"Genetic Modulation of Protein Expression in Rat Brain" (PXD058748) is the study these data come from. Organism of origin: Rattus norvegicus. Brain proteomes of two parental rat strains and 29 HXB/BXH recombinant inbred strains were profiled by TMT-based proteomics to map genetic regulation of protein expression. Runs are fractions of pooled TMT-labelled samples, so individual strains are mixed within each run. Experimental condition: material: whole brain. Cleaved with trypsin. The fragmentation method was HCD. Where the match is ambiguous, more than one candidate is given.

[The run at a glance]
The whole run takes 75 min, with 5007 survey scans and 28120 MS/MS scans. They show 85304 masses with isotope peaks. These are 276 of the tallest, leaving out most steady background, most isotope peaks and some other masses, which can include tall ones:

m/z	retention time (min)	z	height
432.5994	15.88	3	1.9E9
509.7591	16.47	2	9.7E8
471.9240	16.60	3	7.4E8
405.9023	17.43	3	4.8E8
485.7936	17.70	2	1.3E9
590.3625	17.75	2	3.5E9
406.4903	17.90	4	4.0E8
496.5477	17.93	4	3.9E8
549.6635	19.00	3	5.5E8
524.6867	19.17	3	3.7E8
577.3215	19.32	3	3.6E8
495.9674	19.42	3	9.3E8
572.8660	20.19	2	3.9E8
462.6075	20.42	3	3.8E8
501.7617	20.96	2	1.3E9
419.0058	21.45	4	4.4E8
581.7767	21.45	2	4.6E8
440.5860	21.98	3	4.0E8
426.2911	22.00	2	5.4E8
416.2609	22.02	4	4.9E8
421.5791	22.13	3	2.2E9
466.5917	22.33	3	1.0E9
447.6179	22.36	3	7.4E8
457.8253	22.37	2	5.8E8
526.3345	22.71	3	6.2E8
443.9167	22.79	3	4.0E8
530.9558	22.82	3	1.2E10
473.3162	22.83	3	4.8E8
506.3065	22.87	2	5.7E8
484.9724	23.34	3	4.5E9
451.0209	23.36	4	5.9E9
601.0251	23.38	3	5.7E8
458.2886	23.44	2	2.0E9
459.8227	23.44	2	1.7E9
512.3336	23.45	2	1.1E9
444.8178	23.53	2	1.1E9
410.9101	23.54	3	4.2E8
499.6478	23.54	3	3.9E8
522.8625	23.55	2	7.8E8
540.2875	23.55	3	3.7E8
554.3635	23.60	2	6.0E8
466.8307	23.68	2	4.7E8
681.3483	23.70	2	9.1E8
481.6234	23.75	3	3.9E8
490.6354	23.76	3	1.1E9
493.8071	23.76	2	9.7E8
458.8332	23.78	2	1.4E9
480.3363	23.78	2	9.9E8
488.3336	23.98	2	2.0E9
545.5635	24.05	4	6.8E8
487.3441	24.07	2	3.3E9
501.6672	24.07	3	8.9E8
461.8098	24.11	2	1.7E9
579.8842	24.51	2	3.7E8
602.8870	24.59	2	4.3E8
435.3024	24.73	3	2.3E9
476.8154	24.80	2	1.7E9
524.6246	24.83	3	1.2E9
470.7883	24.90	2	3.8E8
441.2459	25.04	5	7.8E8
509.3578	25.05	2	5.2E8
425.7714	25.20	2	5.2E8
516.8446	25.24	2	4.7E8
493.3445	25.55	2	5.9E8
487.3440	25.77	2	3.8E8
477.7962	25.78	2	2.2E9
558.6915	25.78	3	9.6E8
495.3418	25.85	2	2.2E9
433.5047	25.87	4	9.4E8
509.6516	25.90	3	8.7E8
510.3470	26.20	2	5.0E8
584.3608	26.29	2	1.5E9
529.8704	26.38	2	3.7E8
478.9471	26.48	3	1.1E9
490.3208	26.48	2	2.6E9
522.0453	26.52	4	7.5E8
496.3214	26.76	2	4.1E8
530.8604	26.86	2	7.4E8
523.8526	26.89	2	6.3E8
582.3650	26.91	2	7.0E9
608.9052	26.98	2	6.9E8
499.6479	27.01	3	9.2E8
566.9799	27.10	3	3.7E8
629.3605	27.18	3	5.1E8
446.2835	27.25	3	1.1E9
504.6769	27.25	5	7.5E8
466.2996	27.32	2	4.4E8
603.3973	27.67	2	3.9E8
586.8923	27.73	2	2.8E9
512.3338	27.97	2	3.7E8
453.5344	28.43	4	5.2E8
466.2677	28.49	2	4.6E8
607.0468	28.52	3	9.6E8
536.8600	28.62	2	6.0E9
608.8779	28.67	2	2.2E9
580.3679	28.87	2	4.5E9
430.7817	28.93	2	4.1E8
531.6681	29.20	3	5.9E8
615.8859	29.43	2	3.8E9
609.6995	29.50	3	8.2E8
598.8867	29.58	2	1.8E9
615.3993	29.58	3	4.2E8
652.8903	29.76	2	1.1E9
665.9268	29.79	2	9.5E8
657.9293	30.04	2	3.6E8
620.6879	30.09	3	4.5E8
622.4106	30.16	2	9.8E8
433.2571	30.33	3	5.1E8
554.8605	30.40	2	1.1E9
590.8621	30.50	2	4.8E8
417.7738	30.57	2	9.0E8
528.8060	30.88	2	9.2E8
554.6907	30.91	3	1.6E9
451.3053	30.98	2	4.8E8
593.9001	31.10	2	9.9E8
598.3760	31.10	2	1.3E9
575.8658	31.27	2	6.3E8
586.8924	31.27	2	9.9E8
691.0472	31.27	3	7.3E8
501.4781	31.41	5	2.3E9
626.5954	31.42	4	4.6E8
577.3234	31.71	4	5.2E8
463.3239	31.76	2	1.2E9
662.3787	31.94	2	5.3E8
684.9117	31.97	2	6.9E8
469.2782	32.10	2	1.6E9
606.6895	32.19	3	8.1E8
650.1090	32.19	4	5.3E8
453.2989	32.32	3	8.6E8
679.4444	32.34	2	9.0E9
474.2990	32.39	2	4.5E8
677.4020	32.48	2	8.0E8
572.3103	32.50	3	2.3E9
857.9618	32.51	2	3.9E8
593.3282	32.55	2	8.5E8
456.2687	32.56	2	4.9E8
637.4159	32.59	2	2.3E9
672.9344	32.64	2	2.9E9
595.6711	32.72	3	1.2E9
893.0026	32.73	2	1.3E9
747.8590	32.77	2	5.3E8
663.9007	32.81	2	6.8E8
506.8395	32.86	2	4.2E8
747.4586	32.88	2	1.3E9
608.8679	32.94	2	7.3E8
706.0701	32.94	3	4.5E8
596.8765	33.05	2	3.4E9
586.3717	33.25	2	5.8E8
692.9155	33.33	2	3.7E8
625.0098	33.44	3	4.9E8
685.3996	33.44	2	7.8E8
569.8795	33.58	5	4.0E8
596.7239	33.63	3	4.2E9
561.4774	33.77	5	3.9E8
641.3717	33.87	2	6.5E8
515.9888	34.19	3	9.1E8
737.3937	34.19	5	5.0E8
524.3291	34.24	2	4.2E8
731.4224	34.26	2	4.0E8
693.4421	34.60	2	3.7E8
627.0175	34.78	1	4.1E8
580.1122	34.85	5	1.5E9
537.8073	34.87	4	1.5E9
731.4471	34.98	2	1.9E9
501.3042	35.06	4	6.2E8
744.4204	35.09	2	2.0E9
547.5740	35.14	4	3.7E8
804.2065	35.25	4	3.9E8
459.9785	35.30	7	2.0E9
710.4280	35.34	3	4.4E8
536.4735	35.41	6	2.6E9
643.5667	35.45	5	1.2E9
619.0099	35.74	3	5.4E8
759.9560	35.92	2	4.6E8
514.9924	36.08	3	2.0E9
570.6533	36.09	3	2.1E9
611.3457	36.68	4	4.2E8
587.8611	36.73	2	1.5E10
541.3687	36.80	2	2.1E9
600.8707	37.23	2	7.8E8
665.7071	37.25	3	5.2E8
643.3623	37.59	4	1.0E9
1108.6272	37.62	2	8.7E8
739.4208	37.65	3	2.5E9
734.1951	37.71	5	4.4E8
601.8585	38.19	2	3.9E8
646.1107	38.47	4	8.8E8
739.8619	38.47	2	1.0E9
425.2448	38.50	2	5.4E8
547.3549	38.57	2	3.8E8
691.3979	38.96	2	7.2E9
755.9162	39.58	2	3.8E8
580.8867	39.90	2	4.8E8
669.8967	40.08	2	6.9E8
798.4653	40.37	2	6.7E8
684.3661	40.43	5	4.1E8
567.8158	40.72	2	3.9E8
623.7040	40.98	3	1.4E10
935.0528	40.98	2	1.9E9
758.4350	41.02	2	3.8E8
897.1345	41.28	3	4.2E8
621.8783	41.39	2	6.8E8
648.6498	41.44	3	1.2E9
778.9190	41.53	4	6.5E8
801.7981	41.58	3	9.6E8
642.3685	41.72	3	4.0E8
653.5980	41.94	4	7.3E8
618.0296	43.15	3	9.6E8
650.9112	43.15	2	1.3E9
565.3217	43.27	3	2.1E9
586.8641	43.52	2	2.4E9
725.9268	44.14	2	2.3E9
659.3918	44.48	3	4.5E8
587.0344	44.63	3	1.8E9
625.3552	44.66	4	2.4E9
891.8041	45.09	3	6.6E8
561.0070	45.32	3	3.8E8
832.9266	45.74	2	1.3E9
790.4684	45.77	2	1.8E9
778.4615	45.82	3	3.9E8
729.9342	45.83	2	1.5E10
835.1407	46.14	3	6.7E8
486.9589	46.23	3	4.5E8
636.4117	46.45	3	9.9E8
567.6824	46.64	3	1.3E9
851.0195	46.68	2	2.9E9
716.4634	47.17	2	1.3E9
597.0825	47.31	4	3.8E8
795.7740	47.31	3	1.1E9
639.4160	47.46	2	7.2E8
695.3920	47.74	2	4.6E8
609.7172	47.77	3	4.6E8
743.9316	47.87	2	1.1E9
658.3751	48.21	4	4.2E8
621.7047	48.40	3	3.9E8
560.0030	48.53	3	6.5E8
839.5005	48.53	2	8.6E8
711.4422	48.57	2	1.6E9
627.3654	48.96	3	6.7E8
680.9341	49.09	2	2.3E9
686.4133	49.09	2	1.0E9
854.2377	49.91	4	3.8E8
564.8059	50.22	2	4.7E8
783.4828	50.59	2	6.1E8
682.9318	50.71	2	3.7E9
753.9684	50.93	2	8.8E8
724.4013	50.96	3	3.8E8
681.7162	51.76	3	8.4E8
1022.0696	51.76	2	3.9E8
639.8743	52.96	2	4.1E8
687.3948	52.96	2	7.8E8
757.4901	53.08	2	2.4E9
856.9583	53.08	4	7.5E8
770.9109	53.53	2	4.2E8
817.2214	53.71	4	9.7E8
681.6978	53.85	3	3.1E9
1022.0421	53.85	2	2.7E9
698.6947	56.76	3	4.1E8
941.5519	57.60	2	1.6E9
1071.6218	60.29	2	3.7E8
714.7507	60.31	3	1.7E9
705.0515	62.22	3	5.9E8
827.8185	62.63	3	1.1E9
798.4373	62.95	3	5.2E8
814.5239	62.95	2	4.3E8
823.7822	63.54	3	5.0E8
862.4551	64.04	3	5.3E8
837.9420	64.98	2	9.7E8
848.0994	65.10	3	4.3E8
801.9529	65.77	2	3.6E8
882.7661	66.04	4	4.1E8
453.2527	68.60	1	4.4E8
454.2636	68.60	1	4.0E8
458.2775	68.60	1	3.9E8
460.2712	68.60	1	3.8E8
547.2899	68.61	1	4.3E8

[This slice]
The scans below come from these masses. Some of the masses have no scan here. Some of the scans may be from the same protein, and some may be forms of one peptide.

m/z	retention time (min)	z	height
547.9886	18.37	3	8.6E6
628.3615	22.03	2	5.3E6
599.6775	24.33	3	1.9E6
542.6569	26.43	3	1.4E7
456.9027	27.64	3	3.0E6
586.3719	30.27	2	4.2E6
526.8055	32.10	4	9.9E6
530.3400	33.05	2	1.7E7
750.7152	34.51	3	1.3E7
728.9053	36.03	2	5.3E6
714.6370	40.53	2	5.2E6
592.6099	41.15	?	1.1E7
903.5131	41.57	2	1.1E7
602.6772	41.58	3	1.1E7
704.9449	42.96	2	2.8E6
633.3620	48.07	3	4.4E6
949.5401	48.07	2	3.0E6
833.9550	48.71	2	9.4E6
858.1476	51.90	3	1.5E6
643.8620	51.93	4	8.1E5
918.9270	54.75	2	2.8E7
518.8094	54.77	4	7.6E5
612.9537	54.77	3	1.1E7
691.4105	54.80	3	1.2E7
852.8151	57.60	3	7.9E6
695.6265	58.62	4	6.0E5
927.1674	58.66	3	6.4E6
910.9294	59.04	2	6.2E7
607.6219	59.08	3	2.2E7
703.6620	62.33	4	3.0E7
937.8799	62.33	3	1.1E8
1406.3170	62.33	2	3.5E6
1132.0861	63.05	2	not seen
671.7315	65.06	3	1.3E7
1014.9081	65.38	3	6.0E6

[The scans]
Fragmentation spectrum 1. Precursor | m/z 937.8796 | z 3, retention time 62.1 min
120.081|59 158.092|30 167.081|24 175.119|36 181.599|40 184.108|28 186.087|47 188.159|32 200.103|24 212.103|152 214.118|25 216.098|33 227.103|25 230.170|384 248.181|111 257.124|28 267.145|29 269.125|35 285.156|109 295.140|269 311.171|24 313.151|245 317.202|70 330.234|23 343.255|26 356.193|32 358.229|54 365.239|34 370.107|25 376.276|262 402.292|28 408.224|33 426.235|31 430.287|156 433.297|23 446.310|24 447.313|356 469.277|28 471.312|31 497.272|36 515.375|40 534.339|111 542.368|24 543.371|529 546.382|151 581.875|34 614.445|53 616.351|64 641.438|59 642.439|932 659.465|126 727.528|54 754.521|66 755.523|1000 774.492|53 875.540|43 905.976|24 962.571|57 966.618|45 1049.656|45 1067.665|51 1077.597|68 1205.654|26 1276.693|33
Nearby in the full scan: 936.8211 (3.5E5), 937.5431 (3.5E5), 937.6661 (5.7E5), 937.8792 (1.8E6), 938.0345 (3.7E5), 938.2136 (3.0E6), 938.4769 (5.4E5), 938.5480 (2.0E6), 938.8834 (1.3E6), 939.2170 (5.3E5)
Interpretation: (tmt)-SLLVIPNTLAVNAAQDSTDLVAK(tmt) (near certain)
From: T-complex protein 1 subunit alpha (Tcp1, P28480)
Interpreted peaks:
mz,ion
158.092,internal NA-CO
184.108,internal PN-CO
186.087,internal NA
200.103,internal AQ
212.103,internal PN
214.118,internal VN
216.098,internal NT
230.170,tag ion
257.124,internal NAA
285.156,internal AVN
295.140,internal PNT-H2O
313.151,internal PNT
317.202,b1
330.234,y4++
356.193,internal AVNA
376.276,y1
402.292,a2
426.235,internal IPNT
430.287,b2
447.313,y2
497.272,internal PNTLA
515.375,a3
543.371,b3
546.382,y3
614.445,a4
642.439,b4
659.465,y4
727.528,a5
755.523,b5
774.492,y5
875.540,y6
962.571,y7
966.618,b7
1049.656,b8-H2O
1067.665,b8
1077.597,y8
1205.654,y9
1276.693,y10

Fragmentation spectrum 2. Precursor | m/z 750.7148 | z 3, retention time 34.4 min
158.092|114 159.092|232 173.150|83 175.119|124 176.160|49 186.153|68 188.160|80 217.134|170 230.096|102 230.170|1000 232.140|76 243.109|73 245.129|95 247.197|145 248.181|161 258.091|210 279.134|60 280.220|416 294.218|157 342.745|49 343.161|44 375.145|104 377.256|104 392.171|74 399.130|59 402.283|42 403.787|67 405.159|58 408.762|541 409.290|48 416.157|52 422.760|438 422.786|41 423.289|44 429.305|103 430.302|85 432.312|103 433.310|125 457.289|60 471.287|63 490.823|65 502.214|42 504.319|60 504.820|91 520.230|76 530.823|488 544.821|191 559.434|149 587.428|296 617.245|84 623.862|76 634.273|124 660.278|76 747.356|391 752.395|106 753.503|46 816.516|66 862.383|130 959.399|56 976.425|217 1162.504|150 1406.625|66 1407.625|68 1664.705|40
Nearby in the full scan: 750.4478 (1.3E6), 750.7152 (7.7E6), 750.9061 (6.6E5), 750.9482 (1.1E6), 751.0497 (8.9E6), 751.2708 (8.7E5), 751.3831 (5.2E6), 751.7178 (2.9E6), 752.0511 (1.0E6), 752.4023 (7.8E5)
Interpretation: (tmt)-K(tmt)PC(cam)PFWNDINQC(cam)GR (near certain)
From: ERO1-like protein alpha (Ero1a, Q8R4A1)
Interpreted peaks:
mz,ion
158.092,y1-NH3
159.092,W immonium
175.119,y1
230.170,tag ion
232.140,y2
294.218,b1++
342.745,b2++
343.161,internal NDI
375.145,y3-NH3
392.171,y3
405.159,internal C(cam)PF
416.157,internal WND
422.760,b3++
471.287,b4++
502.214,internal PC(cam)PF
520.230,y4
544.821,b5++
559.434,a1
587.428,b1
617.245,y5-NH3
634.273,y5
660.278,internal PFWND
747.356,y6
752.395,b8++
816.516,a3
862.383,y7
959.399,y8-NH3
976.425,y8
1162.504,y9
1406.625,y11
1407.625,y11 iso1

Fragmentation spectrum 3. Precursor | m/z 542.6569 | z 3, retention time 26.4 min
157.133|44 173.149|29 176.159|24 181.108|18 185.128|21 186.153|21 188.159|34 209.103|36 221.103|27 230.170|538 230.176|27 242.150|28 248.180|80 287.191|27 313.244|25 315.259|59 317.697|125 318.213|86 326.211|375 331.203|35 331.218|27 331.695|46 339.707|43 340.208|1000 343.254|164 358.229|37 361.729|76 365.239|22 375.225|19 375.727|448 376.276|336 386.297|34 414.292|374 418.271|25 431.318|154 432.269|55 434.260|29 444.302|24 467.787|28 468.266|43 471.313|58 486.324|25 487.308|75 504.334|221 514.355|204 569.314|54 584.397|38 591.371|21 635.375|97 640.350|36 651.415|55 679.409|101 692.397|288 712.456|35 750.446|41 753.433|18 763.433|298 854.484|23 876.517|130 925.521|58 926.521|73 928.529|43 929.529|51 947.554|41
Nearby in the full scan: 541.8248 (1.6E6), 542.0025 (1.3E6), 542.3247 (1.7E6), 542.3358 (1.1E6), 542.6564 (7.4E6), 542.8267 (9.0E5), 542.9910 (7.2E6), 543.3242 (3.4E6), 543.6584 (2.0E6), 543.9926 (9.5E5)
Interpretation: (tmt)-LAQHALAGMQK(tmt) (near certain)
From: ARFGEF family member 3 (Arfgef3, A0A8I5ZMK5)
Interpreted peaks:
mz,ion
157.133,internal AL-CO
181.108,internal HA-CO
185.128,internal AL
209.103,internal HA
230.170,tag ion
242.150,internal LAG
315.259,a1
331.203,b4-H2O++
331.695,b4-NH3++
340.208,b4++
343.254,b1
375.727,b5++
376.276,y1
386.297,a2
414.292,b2
432.269,b6++
467.787,b7++
486.324,y2-H2O
487.308,y2-NH3
504.334,y2
514.355,a3
635.375,y3
651.415,a4
679.409,b4
692.397,y4
750.446,b5
763.433,y5
876.517,y6
947.554,y7

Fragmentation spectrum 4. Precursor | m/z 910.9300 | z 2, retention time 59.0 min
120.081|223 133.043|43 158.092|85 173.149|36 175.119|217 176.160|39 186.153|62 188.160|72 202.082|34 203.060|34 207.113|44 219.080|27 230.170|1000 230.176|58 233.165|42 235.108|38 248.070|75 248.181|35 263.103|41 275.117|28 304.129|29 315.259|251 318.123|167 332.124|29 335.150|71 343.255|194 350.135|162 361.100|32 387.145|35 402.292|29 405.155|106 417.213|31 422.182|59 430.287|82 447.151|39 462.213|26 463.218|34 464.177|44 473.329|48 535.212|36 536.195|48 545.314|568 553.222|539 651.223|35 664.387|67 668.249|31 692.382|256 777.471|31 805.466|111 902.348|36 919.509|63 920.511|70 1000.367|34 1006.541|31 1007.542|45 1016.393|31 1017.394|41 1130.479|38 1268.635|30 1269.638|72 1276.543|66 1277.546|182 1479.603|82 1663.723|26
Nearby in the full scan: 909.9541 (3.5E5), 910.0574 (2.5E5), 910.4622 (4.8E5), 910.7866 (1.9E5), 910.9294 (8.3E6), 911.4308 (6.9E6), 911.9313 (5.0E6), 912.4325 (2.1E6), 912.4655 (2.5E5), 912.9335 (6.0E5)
Interpretation: (tmt)-ISDFLNSFDMSC(cam)R (near certain)
From: Protein BRICK1 (Brk1, A6IBT1)
Interpreted peaks:
mz,ion
120.081,F immonium
133.043,C(cam) immonium
158.092,y1-NH3
175.119,y1
202.082,internal NS
207.113,internal SF-CO
219.080,internal MS
230.170,tag ion
235.108,internal SF
248.070,internal SC(cam)
263.103,internal DF
315.259,a1
318.123,y2-NH3
332.124,internal SDF-H2O
335.150,y2
343.255,b1
350.135,internal SDF
402.292,a2
405.155,y3-NH3
422.182,y3
430.287,b2
463.218,internal SDFL
464.177,internal NSFD
535.212,y4-H2O
536.195,y4-NH3
545.314,b3
553.222,y4
651.223,y5-NH3
664.387,a4
668.249,y5
692.382,b4
777.471,a5
805.466,b5
902.348,y7
919.509,b6
920.511,b6 iso1
1006.541,b7
1016.393,y8
1268.635,b9
1276.543,y10

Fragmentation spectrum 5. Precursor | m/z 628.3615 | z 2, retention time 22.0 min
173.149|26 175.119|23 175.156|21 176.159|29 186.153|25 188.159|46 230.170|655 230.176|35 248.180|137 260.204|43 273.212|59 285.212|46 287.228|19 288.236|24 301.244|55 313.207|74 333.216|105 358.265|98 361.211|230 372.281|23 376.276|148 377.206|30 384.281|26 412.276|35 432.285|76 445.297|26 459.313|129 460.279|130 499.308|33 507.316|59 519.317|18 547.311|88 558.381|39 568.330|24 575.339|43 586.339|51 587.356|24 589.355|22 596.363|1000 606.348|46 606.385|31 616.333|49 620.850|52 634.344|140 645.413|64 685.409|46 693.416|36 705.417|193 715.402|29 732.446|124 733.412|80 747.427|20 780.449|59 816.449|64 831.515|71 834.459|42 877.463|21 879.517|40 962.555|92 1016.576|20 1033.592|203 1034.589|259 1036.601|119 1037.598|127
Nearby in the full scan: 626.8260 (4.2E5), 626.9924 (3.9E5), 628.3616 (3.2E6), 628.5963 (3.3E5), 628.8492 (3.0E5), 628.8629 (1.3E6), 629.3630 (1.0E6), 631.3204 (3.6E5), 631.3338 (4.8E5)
Interpretation: (tmt)-MVSSVM(ox)K(tmt) (very likely)
From: Hippocalcin-like protein 1 (Hpcal1, P62749) (or a close relative)
Interpreted peaks:
mz,ion
230.170,tag ion
333.216,a1
358.265,y1-H2O
361.211,b1
376.276,y1
432.285,a2
459.313,y2-CH4SO
460.279,b2
519.317,a3
547.311,b3
558.381,y3-CH4SO
596.363,parent-CH4SO++
606.348,a4
616.333,b4-H2O
634.344,b4
645.413,y4-CH4SO
705.417,a5
715.402,b5-H2O
732.446,y5-CH4SO
733.412,b5
816.449,b6-CH4SO
831.515,y6-CH4SO

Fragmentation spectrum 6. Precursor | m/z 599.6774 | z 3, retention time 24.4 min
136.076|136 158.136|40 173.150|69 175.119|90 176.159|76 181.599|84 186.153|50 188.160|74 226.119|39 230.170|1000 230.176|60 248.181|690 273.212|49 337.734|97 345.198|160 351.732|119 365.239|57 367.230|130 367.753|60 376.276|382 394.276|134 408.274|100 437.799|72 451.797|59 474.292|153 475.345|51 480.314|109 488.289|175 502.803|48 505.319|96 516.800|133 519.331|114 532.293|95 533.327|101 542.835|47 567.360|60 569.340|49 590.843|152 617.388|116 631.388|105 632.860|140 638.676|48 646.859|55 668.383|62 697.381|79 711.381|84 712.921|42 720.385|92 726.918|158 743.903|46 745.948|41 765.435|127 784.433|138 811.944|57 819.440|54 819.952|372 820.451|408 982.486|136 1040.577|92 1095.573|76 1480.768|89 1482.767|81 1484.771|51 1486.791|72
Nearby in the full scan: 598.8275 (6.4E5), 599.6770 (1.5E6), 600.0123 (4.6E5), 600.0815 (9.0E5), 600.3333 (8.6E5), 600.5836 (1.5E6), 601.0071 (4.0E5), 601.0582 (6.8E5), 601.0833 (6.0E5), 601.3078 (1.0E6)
Interpretation: (tmt)-DK(tmt)LC(cam)GPYEK(tmt) (near certain)
From: Heat shock protein 105 kDa (Hsph1, Q66HA8)
Interpreted peaks:
mz,ion
136.076,Y immonium
230.170,tag ion
345.198,b1
351.732,b2++
376.276,y1
408.274,b3++
488.289,b4++
505.319,y2
516.800,b5++
646.859,b7++
668.383,y3
711.381,b8++
726.918,y8++
765.435,y4
982.486,y6
1095.573,y7

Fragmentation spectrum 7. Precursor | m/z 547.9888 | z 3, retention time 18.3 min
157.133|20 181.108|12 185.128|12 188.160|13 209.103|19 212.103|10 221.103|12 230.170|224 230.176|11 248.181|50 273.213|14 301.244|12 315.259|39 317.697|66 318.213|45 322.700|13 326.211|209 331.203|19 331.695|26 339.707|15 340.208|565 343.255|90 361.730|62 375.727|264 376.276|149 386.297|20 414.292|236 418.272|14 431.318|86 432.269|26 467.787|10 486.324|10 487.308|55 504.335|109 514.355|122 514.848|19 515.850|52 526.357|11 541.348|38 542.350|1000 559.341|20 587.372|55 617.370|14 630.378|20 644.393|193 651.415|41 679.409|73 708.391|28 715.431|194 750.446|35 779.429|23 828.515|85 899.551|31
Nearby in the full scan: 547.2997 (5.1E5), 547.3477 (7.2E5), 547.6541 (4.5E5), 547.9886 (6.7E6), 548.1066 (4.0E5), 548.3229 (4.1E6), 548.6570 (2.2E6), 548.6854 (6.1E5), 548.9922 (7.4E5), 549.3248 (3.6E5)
Relative to scan 3, the neutral mass is about 16.00 Da heavier. Recurring here: that scan's b4, b4++, b5, b5++, b6++, b7++, y1 and y2. Shifted by that mass: scan 3's y4 to 708.391, y5 to 779.429.
Interpretation: (tmt)-LAQHALAGM(ox)QK(tmt) (near certain)
From: ARFGEF family member 3 (Arfgef3, A0A8I5ZMK5)
Interpreted peaks:
mz,ion
157.133,internal AL-CO
181.108,internal HA-CO
185.128,internal AL
209.103,internal HA
230.170,tag ion
315.259,a1
331.203,b4-H2O++
331.695,b4-NH3++
340.208,b4++
343.255,b1
375.727,b5++
376.276,y1
386.297,a2
414.292,b2
432.269,b6++
467.787,b7++
486.324,y2-H2O
487.308,y2-NH3
504.335,y2
514.355,a3
542.350,b3
587.372,y3-CH4SO
644.393,y4-CH4SO
651.415,a4
679.409,b4
708.391,y4
715.431,y5-CH4SO
750.446,b5
779.429,y5
828.515,y6-CH4SO
899.551,y7-CH4SO

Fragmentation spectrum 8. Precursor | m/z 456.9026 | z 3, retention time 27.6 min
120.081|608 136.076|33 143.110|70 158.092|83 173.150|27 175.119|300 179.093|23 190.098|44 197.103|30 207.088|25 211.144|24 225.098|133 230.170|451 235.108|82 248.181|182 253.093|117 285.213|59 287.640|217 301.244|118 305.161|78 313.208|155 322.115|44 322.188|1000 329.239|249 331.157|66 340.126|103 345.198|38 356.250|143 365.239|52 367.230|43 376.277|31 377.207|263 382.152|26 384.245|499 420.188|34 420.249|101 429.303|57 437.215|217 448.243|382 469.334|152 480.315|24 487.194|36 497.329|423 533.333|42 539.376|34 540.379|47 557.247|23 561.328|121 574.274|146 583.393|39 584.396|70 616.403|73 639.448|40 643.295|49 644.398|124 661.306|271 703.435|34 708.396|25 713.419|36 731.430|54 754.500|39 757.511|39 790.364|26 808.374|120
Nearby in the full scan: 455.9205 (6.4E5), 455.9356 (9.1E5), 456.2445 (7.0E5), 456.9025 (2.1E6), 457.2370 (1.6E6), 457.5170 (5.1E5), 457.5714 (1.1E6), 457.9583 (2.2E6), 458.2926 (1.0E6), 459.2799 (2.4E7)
Interpretation: (tmt)-M(ox)ALFSHDFR (near certain)
From: Integrin beta (Itgb8, A0ABK0L719)
Interpreted peaks:
mz,ion
120.081,F immonium
158.092,y1-NH3
175.119,y1
197.103,internal SH-CO
207.088,internal SH-H2O
225.098,internal SH
230.170,tag ion
235.108,internal FS
253.093,internal HD
287.640,y4++
305.161,y2-NH3
322.115,internal SHD-H2O
322.188,y2
331.157,y5++
340.126,internal SHD
377.207,b1
384.245,b2-CH4SO
420.188,y3-NH3
420.249,a2
437.215,y3
448.243,b2
487.194,internal FSHD
497.329,b3-CH4SO
533.333,a3
557.247,y4-NH3
561.328,b3
574.274,y4
643.295,y5-H2O
644.398,b4-CH4SO
661.306,y5
708.396,b4
731.430,b5-CH4SO
790.364,y6-H2O
808.374,y6

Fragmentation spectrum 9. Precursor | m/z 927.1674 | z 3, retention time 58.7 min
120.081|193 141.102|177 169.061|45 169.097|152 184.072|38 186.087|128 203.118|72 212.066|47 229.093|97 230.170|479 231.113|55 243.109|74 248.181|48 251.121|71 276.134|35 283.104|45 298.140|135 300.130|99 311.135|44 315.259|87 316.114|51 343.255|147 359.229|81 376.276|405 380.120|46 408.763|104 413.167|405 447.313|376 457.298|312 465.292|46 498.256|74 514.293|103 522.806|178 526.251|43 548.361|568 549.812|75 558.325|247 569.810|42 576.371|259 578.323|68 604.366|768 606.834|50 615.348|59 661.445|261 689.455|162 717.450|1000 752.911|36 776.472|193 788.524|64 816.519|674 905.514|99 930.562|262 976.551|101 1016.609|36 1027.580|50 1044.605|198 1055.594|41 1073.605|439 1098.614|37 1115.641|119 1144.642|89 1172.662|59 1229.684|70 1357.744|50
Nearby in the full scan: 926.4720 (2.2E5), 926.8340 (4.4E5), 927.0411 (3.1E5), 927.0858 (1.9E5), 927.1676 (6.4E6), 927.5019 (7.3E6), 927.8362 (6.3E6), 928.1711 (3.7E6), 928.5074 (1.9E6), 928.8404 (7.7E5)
Interpretation: (tmt)-INFLVNNAGGQFMAPAEDITAK(tmt) (near certain)
From: Peroxisomal trans-2-enoyl-CoA reductase (Pecr, Q9WVK3)
Interpreted peaks:
mz,ion
120.081,F immonium
141.102,internal AP-CO
169.097,internal AP
186.087,internal NA
229.093,internal NN
230.170,tag ion
243.109,internal NAG
276.134,internal QF
298.140,internal PAE
300.130,internal NNA
315.259,a1
316.114,internal AED
343.255,b1
376.276,y1
413.167,internal PAED
447.313,y2
457.298,b2
526.251,internal PAEDI
548.361,y3
576.371,a3
604.366,b3
661.445,y4
689.455,a4
717.450,b4
776.472,y5
788.524,a5
816.519,b5
905.514,y6
930.562,b6
976.551,y7
1016.609,a7
1027.580,b7-NH3
1044.605,b7
1055.594,y8-H2O
1073.605,y8
1098.614,b8-NH3
1115.641,b8
1144.642,y9
1172.662,b9
1229.684,b10
1357.744,b11

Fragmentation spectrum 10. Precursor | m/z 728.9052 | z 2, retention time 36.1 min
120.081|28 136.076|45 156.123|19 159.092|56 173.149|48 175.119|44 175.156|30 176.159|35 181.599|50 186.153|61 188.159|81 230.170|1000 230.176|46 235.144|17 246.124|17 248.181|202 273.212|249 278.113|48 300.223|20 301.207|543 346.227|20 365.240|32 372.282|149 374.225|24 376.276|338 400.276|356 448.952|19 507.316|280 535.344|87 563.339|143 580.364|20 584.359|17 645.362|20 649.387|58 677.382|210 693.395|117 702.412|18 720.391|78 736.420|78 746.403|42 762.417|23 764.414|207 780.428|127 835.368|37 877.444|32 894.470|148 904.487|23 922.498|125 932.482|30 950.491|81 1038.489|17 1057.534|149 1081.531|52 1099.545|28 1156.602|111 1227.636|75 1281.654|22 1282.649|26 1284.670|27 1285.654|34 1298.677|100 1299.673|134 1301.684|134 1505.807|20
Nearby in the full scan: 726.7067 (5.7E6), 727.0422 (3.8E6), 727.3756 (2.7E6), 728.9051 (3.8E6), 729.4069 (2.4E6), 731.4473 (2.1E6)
Interpretation: (tmt)-AVYNSWMK(tmt) (near certain)
From: Peroxisomal trans-2-enoyl-CoA reductase (Pecr, Q9WVK3)
Interpreted peaks:
mz,ion
136.076,Y immonium
159.092,W immonium
230.170,tag ion
273.212,a1
278.113,internal YN
301.207,b1
372.282,a2
376.276,y1
400.276,b2
507.316,y2
535.344,a3
563.339,b3
649.387,a4
677.382,b4
693.395,y3
720.391,parent-NH3++
736.420,a5
746.403,b5-H2O
762.417,y4-H2O
764.414,b5
780.428,y4
877.444,y5-NH3
894.470,y5
922.498,a6
932.482,b6-H2O
950.491,b6
1057.534,y6
1081.531,b7
1156.602,y7

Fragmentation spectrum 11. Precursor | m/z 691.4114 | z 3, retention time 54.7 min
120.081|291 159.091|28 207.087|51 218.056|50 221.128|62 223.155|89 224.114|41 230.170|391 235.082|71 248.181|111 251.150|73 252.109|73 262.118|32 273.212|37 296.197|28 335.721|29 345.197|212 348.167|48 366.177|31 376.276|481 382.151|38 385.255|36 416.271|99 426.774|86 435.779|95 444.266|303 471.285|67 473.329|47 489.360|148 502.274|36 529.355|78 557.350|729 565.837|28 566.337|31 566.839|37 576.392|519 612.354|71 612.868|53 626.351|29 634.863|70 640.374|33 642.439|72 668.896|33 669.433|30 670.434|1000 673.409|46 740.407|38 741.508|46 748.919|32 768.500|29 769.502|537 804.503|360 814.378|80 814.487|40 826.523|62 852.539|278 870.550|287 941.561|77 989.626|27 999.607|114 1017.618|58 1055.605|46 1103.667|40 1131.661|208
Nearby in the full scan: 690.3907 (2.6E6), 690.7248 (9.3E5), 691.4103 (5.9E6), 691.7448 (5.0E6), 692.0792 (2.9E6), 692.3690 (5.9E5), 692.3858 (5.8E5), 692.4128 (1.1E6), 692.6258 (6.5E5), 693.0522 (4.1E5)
Interpretation: (tmt)-DVLLVTFNHLDSIK(tmt) (near certain)
From: Protein OSCP1 (Oscp1, Q4QQS3)
Interpreted peaks:
mz,ion
120.081,F immonium
223.155,internal HL-CO
224.114,internal NH-CO
230.170,tag ion
251.150,internal HL
252.109,internal NH
262.118,internal FN
345.197,b1
366.177,internal HLD
376.276,y1
416.271,a2
444.266,b2
471.285,y6++
489.360,y2
529.355,a3
557.350,b3
576.392,y3
626.351,b9-NH3++
634.863,b9++
642.439,a4
670.434,b4
673.409,y4-H2O
740.407,b11-NH3++
741.508,a5
748.919,b11++
769.502,b5
804.503,y5
852.539,b6-H2O
870.550,b6
941.561,y6
989.626,a7
999.607,b7-H2O
1017.618,b7
1055.605,y7
1103.667,a8
1131.661,b8

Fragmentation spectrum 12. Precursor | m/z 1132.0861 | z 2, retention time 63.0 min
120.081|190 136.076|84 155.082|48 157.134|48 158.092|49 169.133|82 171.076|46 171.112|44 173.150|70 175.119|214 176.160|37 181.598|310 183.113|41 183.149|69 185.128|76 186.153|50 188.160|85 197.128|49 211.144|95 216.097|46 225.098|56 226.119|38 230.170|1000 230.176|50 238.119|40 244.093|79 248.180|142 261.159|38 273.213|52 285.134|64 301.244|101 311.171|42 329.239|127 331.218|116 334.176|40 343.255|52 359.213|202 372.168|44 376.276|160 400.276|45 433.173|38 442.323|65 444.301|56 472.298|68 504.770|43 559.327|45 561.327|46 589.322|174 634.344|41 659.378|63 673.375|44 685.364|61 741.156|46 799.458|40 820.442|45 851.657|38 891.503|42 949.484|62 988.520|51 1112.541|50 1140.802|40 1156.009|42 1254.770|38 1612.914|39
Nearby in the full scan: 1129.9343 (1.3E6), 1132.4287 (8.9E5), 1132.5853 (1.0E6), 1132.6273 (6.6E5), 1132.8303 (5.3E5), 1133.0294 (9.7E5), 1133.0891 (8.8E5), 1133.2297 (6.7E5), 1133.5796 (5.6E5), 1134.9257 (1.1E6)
Interpretation: (tmt)-EISNFEYLM(ox)FLNTIAGR (near certain)
From: Neurobeachin (Nbea, A0A8I6AP41)
Interpreted peaks:
mz,ion
120.081,F immonium
136.076,Y immonium
158.092,y1-NH3
175.119,y1
230.170,tag ion
331.218,a1
359.213,b1
444.301,a2
472.298,b2
559.327,b3
673.375,b4
820.442,b5
891.503,y8
949.484,b6
1112.541,b7

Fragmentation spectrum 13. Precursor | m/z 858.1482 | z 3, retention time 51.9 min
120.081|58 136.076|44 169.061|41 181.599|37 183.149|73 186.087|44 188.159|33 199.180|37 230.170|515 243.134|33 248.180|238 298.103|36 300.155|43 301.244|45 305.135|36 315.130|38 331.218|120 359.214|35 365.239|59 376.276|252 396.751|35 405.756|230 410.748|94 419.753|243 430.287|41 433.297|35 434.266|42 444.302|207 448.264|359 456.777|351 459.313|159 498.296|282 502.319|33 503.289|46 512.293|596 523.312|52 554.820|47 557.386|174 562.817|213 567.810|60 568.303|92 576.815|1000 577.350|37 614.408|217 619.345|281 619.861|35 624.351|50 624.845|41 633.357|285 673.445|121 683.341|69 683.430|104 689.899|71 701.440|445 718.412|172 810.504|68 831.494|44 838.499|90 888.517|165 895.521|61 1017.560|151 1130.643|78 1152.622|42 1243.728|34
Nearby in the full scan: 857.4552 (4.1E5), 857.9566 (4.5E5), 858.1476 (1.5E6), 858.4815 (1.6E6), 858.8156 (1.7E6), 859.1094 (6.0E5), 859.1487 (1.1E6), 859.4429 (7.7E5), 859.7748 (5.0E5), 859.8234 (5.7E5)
Interpretation: (tmt)-TLLGSHGQELLIEGLVC(cam)M(ox)K(tmt) (near certain)
From: Neurobeachin (Nbea, A0A8I6AP41)
Interpreted peaks:
mz,ion
186.087,internal GQ
230.170,tag ion
243.134,internal EL
300.155,internal IEG
315.130,internal GQE
331.218,b1
376.276,y1
410.748,b6-H2O++
419.753,b6++
444.302,b2
448.264,b7++
459.313,y2-CH4SO
503.289,b8-H2O++
512.293,b8++
523.312,y2
557.386,b3
567.810,b9-H2O++
568.303,b9-NH3++
576.815,b9++
614.408,b4
619.345,y3-CH4SO
624.351,b10-H2O++
624.845,b10-NH3++
633.357,b10++
673.445,a5
683.341,y3
683.430,b5-H2O
689.899,b11++
701.440,b5
718.412,y4-CH4SO
810.504,a6
831.494,y5-CH4SO
838.499,b6
888.517,y6-CH4SO
895.521,b7
1017.560,y7-CH4SO
1130.643,y8-CH4SO
1152.622,b9
1243.728,y9-CH4SO

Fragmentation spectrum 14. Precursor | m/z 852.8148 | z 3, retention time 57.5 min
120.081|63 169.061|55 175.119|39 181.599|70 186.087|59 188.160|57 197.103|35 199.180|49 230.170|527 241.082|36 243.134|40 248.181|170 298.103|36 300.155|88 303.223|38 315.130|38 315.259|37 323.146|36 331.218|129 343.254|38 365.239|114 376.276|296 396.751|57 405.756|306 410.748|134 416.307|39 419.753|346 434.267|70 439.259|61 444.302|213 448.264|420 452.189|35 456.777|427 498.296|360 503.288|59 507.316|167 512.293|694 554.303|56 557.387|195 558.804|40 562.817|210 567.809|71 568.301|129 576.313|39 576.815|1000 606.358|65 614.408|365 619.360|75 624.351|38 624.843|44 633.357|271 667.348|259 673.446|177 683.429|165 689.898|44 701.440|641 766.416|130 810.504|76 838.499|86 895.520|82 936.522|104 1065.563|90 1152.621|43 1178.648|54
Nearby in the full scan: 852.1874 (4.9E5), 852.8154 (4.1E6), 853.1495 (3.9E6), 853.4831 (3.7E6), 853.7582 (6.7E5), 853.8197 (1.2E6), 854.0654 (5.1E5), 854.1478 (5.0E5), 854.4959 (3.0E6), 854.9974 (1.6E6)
Relative to scan 13, the neutral mass is about 16.00 Da lighter. Recurring here: scan 13's b7, b7++, b8++, b9, b9++, b10++, b11++ and y1. Moved by the same mass: scan 13's y2 to 507.316, y3 to 667.348.
Interpretation: (tmt)-TLLGSHGQELLIEGLVC(cam)MK(tmt) (near certain)
From: Neurobeachin (Nbea, A0A8I6AP41)
Interpreted peaks:
mz,ion
186.087,internal GQ
230.170,tag ion
243.134,internal EL
300.155,internal IEG
303.223,a1
315.130,internal GQE
323.146,internal HGQ
331.218,b1
376.276,y1
410.748,b6-H2O++
416.307,a2
419.753,b6++
439.259,b7-H2O++
444.302,b2
448.264,b7++
452.189,internal HGQE
503.288,b8-H2O++
507.316,y2
512.293,b8++
557.387,b3
567.809,b9-H2O++
568.301,b9-NH3++
576.815,b9++
614.408,b4
624.351,b10-H2O++
624.843,b10-NH3++
633.357,b10++
667.348,y3
673.446,a5
683.429,b5-H2O
689.898,b11++
701.440,b5
766.416,y4
810.504,a6
838.499,b6
895.520,b7
936.522,y6
1065.563,y7
1152.621,b9
1178.648,y8

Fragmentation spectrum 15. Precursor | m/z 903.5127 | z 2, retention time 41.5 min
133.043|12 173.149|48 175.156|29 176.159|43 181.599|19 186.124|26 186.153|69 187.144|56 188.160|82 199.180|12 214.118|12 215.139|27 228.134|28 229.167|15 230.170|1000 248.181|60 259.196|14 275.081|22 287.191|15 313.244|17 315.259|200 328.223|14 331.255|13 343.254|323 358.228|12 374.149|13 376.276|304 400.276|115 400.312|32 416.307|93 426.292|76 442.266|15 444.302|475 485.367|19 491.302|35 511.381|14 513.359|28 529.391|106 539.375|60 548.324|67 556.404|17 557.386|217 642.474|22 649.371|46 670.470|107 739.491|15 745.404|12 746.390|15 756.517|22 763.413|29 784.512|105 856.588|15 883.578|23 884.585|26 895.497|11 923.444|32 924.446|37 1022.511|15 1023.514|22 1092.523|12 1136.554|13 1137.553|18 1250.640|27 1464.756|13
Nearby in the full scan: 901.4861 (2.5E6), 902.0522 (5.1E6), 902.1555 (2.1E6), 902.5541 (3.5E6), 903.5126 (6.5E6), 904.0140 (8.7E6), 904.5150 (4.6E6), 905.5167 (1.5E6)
Interpretation: (tmt)-LTILNVC(cam)NTGDK(tmt) (near certain)
From: non-specific serine/threonine protein kinase (Wnk2, A0A0G2KAS8)
Interpreted peaks:
mz,ion
133.043,C(cam) immonium
186.124,internal NV-CO
187.144,internal TI-CO
214.118,internal NV
215.139,internal TI
228.134,internal LN
230.170,tag ion
275.081,internal C(cam)N
315.259,a1
328.223,internal TIL
343.254,b1
374.149,internal NVC(cam)
376.276,y1
416.307,a2
426.292,b2-H2O
442.266,internal TILN
444.302,b2
491.302,y2
529.391,a3
539.375,b3-H2O
548.324,y3
557.386,b3
642.474,a4
649.371,y4
670.470,b4
745.404,y5-H2O
746.390,y5-NH3
756.517,a5
763.413,y5
784.512,b5
883.578,b6
923.444,y6
924.446,y6 iso1
1022.511,y7
1136.554,y8

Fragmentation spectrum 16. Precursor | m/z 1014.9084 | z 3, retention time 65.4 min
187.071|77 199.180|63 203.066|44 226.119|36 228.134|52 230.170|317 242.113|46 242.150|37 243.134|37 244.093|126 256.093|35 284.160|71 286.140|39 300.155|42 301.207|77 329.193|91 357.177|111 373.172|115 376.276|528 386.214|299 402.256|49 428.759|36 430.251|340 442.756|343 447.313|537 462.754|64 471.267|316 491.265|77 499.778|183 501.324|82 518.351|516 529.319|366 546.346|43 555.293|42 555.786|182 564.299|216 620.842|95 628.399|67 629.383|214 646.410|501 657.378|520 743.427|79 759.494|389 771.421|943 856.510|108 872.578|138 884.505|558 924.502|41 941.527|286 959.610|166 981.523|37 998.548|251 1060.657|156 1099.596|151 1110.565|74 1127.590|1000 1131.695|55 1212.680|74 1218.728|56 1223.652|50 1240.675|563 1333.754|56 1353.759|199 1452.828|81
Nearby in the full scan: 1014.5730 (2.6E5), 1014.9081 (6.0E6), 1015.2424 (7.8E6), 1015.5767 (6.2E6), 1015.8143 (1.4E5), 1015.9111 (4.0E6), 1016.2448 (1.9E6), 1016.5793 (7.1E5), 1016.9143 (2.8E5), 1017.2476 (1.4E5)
Interpretation: (tmt)-AEVQNLGGELIVSGLDSATSLIQAAK(tmt) (near certain)
From: Catenin alpha-2 (Ctnna2, A0ABK0LEF9)
Interpreted peaks:
mz,ion
187.071,internal GE
203.066,internal DS
228.134,internal VQ
230.170,tag ion
242.150,internal IQ
243.134,internal EL
244.093,internal GGE
286.140,internal GLD
300.155,internal GEL
301.207,b1
357.177,internal EVQ
373.172,internal SGLD
376.276,y1
402.256,a2
430.251,b2
447.313,y2
501.324,a3
518.351,y3
529.319,b3
628.399,y4-H2O
629.383,y4-NH3
646.410,y4
657.378,b4
743.427,y13-H2O++
759.494,y5
771.421,b5
856.510,a6
872.578,y6
884.505,b6
924.502,b7-NH3
941.527,b7
959.610,y7
981.523,b8-NH3
998.548,b8
1060.657,y8
1099.596,a9
1110.565,b9-NH3
1127.590,b9
1131.695,y9
1212.680,a10
1218.728,y10
1223.652,b10-NH3
1240.675,b10
1333.754,y11
1353.759,b11
1452.828,b12

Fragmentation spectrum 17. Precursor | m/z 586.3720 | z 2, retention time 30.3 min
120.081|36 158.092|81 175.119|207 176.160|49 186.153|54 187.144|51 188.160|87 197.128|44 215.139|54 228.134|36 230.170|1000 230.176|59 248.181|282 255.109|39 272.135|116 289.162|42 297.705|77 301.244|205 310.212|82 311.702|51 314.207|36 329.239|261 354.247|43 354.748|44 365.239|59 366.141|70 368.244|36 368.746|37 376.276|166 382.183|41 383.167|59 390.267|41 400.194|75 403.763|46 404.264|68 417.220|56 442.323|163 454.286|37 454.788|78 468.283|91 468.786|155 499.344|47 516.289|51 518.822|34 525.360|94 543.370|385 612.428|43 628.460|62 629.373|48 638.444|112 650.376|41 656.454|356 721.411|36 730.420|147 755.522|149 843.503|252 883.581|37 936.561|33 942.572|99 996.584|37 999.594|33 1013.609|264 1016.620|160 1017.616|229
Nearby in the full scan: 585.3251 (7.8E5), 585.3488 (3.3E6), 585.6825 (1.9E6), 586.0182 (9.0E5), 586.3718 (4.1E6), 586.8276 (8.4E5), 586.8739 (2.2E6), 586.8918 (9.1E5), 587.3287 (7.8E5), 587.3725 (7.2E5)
Interpretation: (tmt)-VITLVQNR (near certain)
From: Dolichyl-phosphate beta-glucosyltransferase (Alg5, A6JVD5)
Interpreted peaks:
mz,ion
158.092,y1-NH3
175.119,y1
187.144,internal IT-CO
197.128,internal IT-H2O
215.139,internal IT
228.134,internal VQ
230.170,tag ion
272.135,y2-NH3
289.162,y2
301.244,a1
314.207,internal TLV
329.239,b1
400.194,y3-NH3
417.220,y3
442.323,b2
516.289,y4
525.360,b3-H2O
543.370,b3
628.460,a4
629.373,y5
638.444,b4-H2O
656.454,b4
730.420,y6
755.522,b5
843.503,y7
883.581,b6

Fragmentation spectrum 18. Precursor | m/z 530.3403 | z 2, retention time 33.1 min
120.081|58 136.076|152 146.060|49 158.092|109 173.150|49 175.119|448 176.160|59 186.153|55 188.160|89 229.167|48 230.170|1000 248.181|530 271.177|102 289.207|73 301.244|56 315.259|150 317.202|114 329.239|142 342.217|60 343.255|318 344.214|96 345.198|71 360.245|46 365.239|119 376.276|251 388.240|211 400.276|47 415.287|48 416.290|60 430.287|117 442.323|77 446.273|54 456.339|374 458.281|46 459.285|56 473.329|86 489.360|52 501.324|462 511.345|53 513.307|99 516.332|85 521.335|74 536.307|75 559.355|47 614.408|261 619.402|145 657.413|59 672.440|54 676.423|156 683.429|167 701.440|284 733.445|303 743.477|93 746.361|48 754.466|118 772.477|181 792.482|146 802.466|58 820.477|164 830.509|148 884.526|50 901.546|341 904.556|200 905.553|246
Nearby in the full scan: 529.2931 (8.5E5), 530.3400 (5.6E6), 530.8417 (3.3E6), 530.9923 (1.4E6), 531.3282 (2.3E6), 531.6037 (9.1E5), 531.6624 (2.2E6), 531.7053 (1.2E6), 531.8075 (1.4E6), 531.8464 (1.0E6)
Interpretation: (tmt)-SALISALR (near certain)
From: Sphingomyelin phosphodiesterase 2 (Smpd2, Q9ET64)
Interpreted peaks:
mz,ion
158.092,y1-NH3
175.119,y1
230.170,tag ion
271.177,y2-NH3
289.207,a1
317.202,b1
342.217,y3-NH3
360.245,a2
388.240,b2
446.273,y4
473.329,a3
501.324,b3
521.335,parent-H2O++
559.355,y5
614.408,b4
672.440,y6
683.429,b5-H2O
701.440,b5
743.477,y7
754.466,b6-H2O
772.477,b6

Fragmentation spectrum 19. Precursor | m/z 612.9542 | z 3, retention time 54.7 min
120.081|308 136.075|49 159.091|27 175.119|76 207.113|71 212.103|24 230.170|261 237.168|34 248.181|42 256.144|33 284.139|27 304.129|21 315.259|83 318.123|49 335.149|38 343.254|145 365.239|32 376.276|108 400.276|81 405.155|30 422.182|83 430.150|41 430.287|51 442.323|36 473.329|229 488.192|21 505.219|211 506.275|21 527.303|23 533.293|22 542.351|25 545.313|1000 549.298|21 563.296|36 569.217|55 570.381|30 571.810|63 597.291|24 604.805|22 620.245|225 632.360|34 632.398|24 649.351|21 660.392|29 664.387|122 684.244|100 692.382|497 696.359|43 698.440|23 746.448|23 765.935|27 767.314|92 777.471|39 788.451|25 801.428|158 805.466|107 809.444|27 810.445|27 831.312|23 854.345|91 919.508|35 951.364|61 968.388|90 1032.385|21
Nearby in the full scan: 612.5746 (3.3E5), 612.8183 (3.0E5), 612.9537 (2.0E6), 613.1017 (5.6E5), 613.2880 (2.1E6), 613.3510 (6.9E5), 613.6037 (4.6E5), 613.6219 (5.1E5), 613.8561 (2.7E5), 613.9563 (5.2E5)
Relative to scan 4, the neutral mass is about 16.00 Da heavier. Shared peaks include scan 4's b2, b3, b4, b5, b6, y1, y2 and y3. Shifted by that mass: scan 4's y4 to 569.217, y5 to 684.244, y8 to 1032.385.
Interpretation: (tmt)-ISDFLNSFDM(ox)SC(cam)R (near certain)
From: Protein BRICK1 (Brk1, A6IBT1)
Interpreted peaks:
mz,ion
120.081,F immonium
175.119,y1
230.170,tag ion
315.259,a1
318.123,y2-NH3
335.149,y2
343.254,b1
405.155,y3-NH3
422.182,y3
430.287,b2
505.219,y4-CH4SO
527.303,b3-H2O
545.313,b3
569.217,y4
620.245,y5-CH4SO
664.387,a4
684.244,y5
692.382,b4
767.314,y6-CH4SO
777.471,a5
805.466,b5
831.312,y6
854.345,y7-CH4SO
919.508,b6
968.388,y8-CH4SO
1032.385,y8

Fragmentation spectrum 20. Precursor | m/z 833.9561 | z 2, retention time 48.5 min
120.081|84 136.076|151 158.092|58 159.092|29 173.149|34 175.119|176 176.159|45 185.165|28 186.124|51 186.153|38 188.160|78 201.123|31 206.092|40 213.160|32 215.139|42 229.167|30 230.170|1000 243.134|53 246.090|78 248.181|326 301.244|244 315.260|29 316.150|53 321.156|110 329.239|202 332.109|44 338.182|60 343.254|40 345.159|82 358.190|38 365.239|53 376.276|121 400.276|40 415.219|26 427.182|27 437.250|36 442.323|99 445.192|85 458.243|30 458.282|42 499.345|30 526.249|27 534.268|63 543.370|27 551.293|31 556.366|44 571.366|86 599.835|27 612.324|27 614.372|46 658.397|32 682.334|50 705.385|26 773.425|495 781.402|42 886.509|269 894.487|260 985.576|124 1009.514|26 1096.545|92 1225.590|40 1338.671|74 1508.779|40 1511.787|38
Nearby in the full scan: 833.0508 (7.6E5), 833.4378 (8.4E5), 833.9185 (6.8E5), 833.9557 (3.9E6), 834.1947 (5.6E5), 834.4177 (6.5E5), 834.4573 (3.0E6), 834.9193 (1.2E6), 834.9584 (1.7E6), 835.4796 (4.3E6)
Interpretation: (tmt)-VLESDLVMNVYR (near certain)
From: Fatty acid synthase (Fasn, P12785)
Interpreted peaks:
mz,ion
136.076,Y immonium
158.092,y1-NH3
175.119,y1
185.165,internal LV-CO
213.160,internal LV
215.139,internal LE-CO
230.170,tag ion
243.134,internal LE
246.090,internal MN
301.244,a1
316.150,internal SDL
321.156,y2-NH3
329.239,b1
332.109,internal ESD
338.182,y2
345.159,internal VMN
415.219,internal SDLV
437.250,y3
442.323,b2
445.192,internal LESD
458.243,internal LVMN
534.268,y4-NH3
543.370,a3
551.293,y4
571.366,b3
658.397,b4
682.334,y5
773.425,b5
781.402,y6
886.509,b6
894.487,y7
985.576,b7
1009.514,y8
1096.545,y9
1225.590,y10
1338.671,y11

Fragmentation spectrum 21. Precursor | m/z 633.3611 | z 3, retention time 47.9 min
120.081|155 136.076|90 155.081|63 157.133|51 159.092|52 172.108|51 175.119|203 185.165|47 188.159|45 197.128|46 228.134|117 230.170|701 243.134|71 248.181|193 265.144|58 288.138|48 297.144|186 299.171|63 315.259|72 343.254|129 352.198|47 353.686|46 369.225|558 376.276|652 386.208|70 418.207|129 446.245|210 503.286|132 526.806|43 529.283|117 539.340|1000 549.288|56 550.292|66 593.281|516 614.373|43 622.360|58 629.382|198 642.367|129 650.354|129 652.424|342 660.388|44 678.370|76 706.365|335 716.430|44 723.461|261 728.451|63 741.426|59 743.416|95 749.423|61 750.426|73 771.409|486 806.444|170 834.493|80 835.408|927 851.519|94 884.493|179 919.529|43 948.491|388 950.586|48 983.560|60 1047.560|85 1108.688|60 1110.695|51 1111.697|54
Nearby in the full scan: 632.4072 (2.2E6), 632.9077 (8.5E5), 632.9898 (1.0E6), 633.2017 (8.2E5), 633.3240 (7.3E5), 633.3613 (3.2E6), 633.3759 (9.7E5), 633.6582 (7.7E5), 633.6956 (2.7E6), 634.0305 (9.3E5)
Interpretation: (tmt)-SEM(ox)LEIVQAIYK(tmt) (near certain)
From: Hippocalcin-like protein 1 (Hpcal1, P62749)
Interpreted peaks:
mz,ion
136.076,Y immonium
228.134,internal VQ
230.170,tag ion
243.134,internal LE
299.171,internal VQA
376.276,y1
446.245,b2
529.283,b3-CH4SO
539.340,y2
593.281,b3
642.367,b4-CH4SO
652.424,y3
678.370,a4
706.365,b4
723.461,y4
771.409,b5-CH4SO
834.493,y5-NH3
835.408,b5
851.519,y5
884.493,b6-CH4SO
948.491,b6
950.586,y6
983.560,b7-CH4SO
1047.560,b7

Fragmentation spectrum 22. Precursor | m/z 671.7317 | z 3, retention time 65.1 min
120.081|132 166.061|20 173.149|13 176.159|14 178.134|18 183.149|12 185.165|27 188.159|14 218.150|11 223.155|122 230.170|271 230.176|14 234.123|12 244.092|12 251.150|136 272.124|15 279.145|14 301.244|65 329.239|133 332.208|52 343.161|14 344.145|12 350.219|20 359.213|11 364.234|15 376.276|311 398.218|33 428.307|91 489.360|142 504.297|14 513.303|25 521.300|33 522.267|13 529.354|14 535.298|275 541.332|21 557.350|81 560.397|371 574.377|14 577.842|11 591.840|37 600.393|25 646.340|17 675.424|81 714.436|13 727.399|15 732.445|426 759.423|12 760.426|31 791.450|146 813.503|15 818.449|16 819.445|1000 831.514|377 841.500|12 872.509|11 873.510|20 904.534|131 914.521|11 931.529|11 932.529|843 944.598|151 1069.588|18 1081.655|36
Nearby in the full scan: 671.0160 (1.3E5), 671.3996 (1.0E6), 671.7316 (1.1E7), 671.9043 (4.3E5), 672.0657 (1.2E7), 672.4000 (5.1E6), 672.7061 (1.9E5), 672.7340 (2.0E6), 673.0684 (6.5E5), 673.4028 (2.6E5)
Interpretation: (tmt)-VVEDFIHLVGDALK(tmt) (near certain)
From: Adhesion G protein-coupled receptor B2 (Adgrb2, D3ZN99)
Interpreted peaks:
mz,ion
120.081,F immonium
223.155,internal IH-CO
230.170,tag ion
244.092,internal GDA
251.150,internal IH
272.124,internal VGD
301.244,a1
329.239,b1
343.161,internal VGDA
344.145,internal VED
350.219,internal HLV
364.234,internal IHL
376.276,y1
398.218,internal FIH
428.307,b2
489.360,y2
529.354,a3
535.298,b7++
541.332,y8++
557.350,b3
560.397,y3
591.840,b8++
675.424,y4
714.436,y5-H2O
727.399,b11++
732.445,y5
791.450,a5
813.503,y6-H2O
819.445,b5
831.514,y6
904.534,a6
914.521,b6-H2O
932.529,b6
944.598,y7
1069.588,b7
1081.655,y8

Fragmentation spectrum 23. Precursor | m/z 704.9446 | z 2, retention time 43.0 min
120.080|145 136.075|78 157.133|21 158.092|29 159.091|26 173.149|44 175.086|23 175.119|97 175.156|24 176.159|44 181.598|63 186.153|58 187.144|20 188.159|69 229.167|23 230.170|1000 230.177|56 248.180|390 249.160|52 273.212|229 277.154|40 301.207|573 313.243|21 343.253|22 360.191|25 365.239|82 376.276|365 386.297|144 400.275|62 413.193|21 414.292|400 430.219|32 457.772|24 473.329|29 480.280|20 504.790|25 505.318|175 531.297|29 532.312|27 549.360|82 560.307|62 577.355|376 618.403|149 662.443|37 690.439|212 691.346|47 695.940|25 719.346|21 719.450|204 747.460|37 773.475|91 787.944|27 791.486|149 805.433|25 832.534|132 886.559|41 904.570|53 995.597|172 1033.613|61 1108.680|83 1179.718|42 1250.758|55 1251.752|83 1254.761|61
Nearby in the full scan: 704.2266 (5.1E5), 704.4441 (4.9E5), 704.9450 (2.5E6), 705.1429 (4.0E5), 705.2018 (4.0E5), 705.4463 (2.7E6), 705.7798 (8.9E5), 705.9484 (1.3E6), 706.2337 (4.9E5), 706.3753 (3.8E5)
Interpretation: (tmt)-AIYLTLEK(tmt) (near certain)
From: Similar to 3110080A02Rik protein (Predicted) (Ttpal, A6JX39)
Interpreted peaks:
mz,ion
136.075,Y immonium
230.170,tag ion
249.160,internal IY-CO
273.212,a1
277.154,internal IY
301.207,b1
376.276,y1
386.297,a2
414.292,b2
505.318,y2
549.360,a3
577.355,b3
618.403,y3
662.443,a4
690.439,b4
695.940,parent-H2O++
719.450,y4
773.475,b5-H2O
791.486,b5
832.534,y5
886.559,b6-H2O
904.570,b6
995.597,y6
1033.613,b7
1108.680,y7

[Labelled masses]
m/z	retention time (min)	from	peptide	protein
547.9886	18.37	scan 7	(tmt)-LAQHALAGM(ox)QK(tmt)	Arfgef3
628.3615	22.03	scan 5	(tmt)-MVSSVM(ox)K(tmt)	Hpcal1 (or a close relative)
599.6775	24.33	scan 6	(tmt)-DK(tmt)LC(cam)GPYEK(tmt)	Hsph1
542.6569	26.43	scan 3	(tmt)-LAQHALAGMQK(tmt)	Arfgef3
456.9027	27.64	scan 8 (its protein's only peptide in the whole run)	(tmt)-M(ox)ALFSHDFR	Itgb8 (rests on one peptide)
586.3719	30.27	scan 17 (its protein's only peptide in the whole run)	(tmt)-VITLVQNR	Alg5 (rests on one peptide)
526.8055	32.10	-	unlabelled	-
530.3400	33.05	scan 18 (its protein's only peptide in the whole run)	(tmt)-SALISALR	Smpd2 (rests on one peptide)
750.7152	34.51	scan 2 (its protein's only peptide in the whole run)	(tmt)-K(tmt)PC(cam)PFWNDINQC(cam)GR	Ero1a (rests on one peptide)
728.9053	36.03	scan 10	(tmt)-AVYNSWMK(tmt)	Pecr
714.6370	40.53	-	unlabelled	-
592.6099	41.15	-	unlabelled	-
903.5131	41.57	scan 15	(tmt)-LTILNVC(cam)NTGDK(tmt)	Wnk2
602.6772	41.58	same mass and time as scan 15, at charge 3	(tmt)-LTILNVC(cam)NTGDK(tmt)	Wnk2
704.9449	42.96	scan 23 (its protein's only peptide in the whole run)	(tmt)-AIYLTLEK(tmt)	Ttpal (rests on one peptide)
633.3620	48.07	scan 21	(tmt)-SEM(ox)LEIVQAIYK(tmt)	Hpcal1
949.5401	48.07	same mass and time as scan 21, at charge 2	(tmt)-SEM(ox)LEIVQAIYK(tmt)	Hpcal1
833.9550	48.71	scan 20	(tmt)-VLESDLVMNVYR	Fasn
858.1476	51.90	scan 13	(tmt)-TLLGSHGQELLIEGLVC(cam)M(ox)K(tmt)	Nbea
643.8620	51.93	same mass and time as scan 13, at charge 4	(tmt)-TLLGSHGQELLIEGLVC(cam)M(ox)K(tmt)	Nbea
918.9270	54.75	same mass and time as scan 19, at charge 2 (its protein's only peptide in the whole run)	(tmt)-ISDFLNSFDM(ox)SC(cam)R	Brk1 (rests on one peptide)
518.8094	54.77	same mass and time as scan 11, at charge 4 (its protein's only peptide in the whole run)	(tmt)-DVLLVTFNHLDSIK(tmt)	Oscp1 (rests on one peptide)
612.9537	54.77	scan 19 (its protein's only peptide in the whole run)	(tmt)-ISDFLNSFDM(ox)SC(cam)R	Brk1 (rests on one peptide)
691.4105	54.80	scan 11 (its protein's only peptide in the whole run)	(tmt)-DVLLVTFNHLDSIK(tmt)	Oscp1 (rests on one peptide)
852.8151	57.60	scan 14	(tmt)-TLLGSHGQELLIEGLVC(cam)MK(tmt)	Nbea
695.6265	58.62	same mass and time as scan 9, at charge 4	(tmt)-INFLVNNAGGQFMAPAEDITAK(tmt)	Pecr
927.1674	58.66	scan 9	(tmt)-INFLVNNAGGQFMAPAEDITAK(tmt)	Pecr
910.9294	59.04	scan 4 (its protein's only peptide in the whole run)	(tmt)-ISDFLNSFDMSC(cam)R	Brk1 (rests on one peptide)
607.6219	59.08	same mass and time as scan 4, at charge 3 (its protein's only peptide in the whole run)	(tmt)-ISDFLNSFDMSC(cam)R	Brk1 (rests on one peptide)
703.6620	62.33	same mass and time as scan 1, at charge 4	(tmt)-SLLVIPNTLAVNAAQDSTDLVAK(tmt)	Tcp1
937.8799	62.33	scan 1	(tmt)-SLLVIPNTLAVNAAQDSTDLVAK(tmt)	Tcp1
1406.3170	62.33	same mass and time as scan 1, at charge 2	(tmt)-SLLVIPNTLAVNAAQDSTDLVAK(tmt)	Tcp1
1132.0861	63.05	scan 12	(tmt)-EISNFEYLM(ox)FLNTIAGR	Nbea
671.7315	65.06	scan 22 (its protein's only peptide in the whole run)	(tmt)-VVEDFIHLVGDALK(tmt)	Adgrb2 (rests on one peptide)
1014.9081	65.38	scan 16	(tmt)-AEVQNLGGELIVSGLDSATSLIQAAK(tmt)	Ctnna2

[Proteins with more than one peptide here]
- Scans 5 and 21: 2 peptides of Hippocalcin-like protein 1 (Hpcal1, P62749). These scans cover residues 119-137 of its 193 residues. 1 of the peptides could also come from a close relative.
- Scans 9 and 10: 2 peptides of Peroxisomal trans-2-enoyl-CoA reductase (Pecr, Q9WVK3). These scans cover residues 101-122 and 141-148 of its 303 residues.
- Scans 12, 13 and 14: 2 peptides of Neurobeachin (Nbea, A0A8I6AP41). These scans cover residues 1902-1920 and 2282-2298 of its 2956 residues.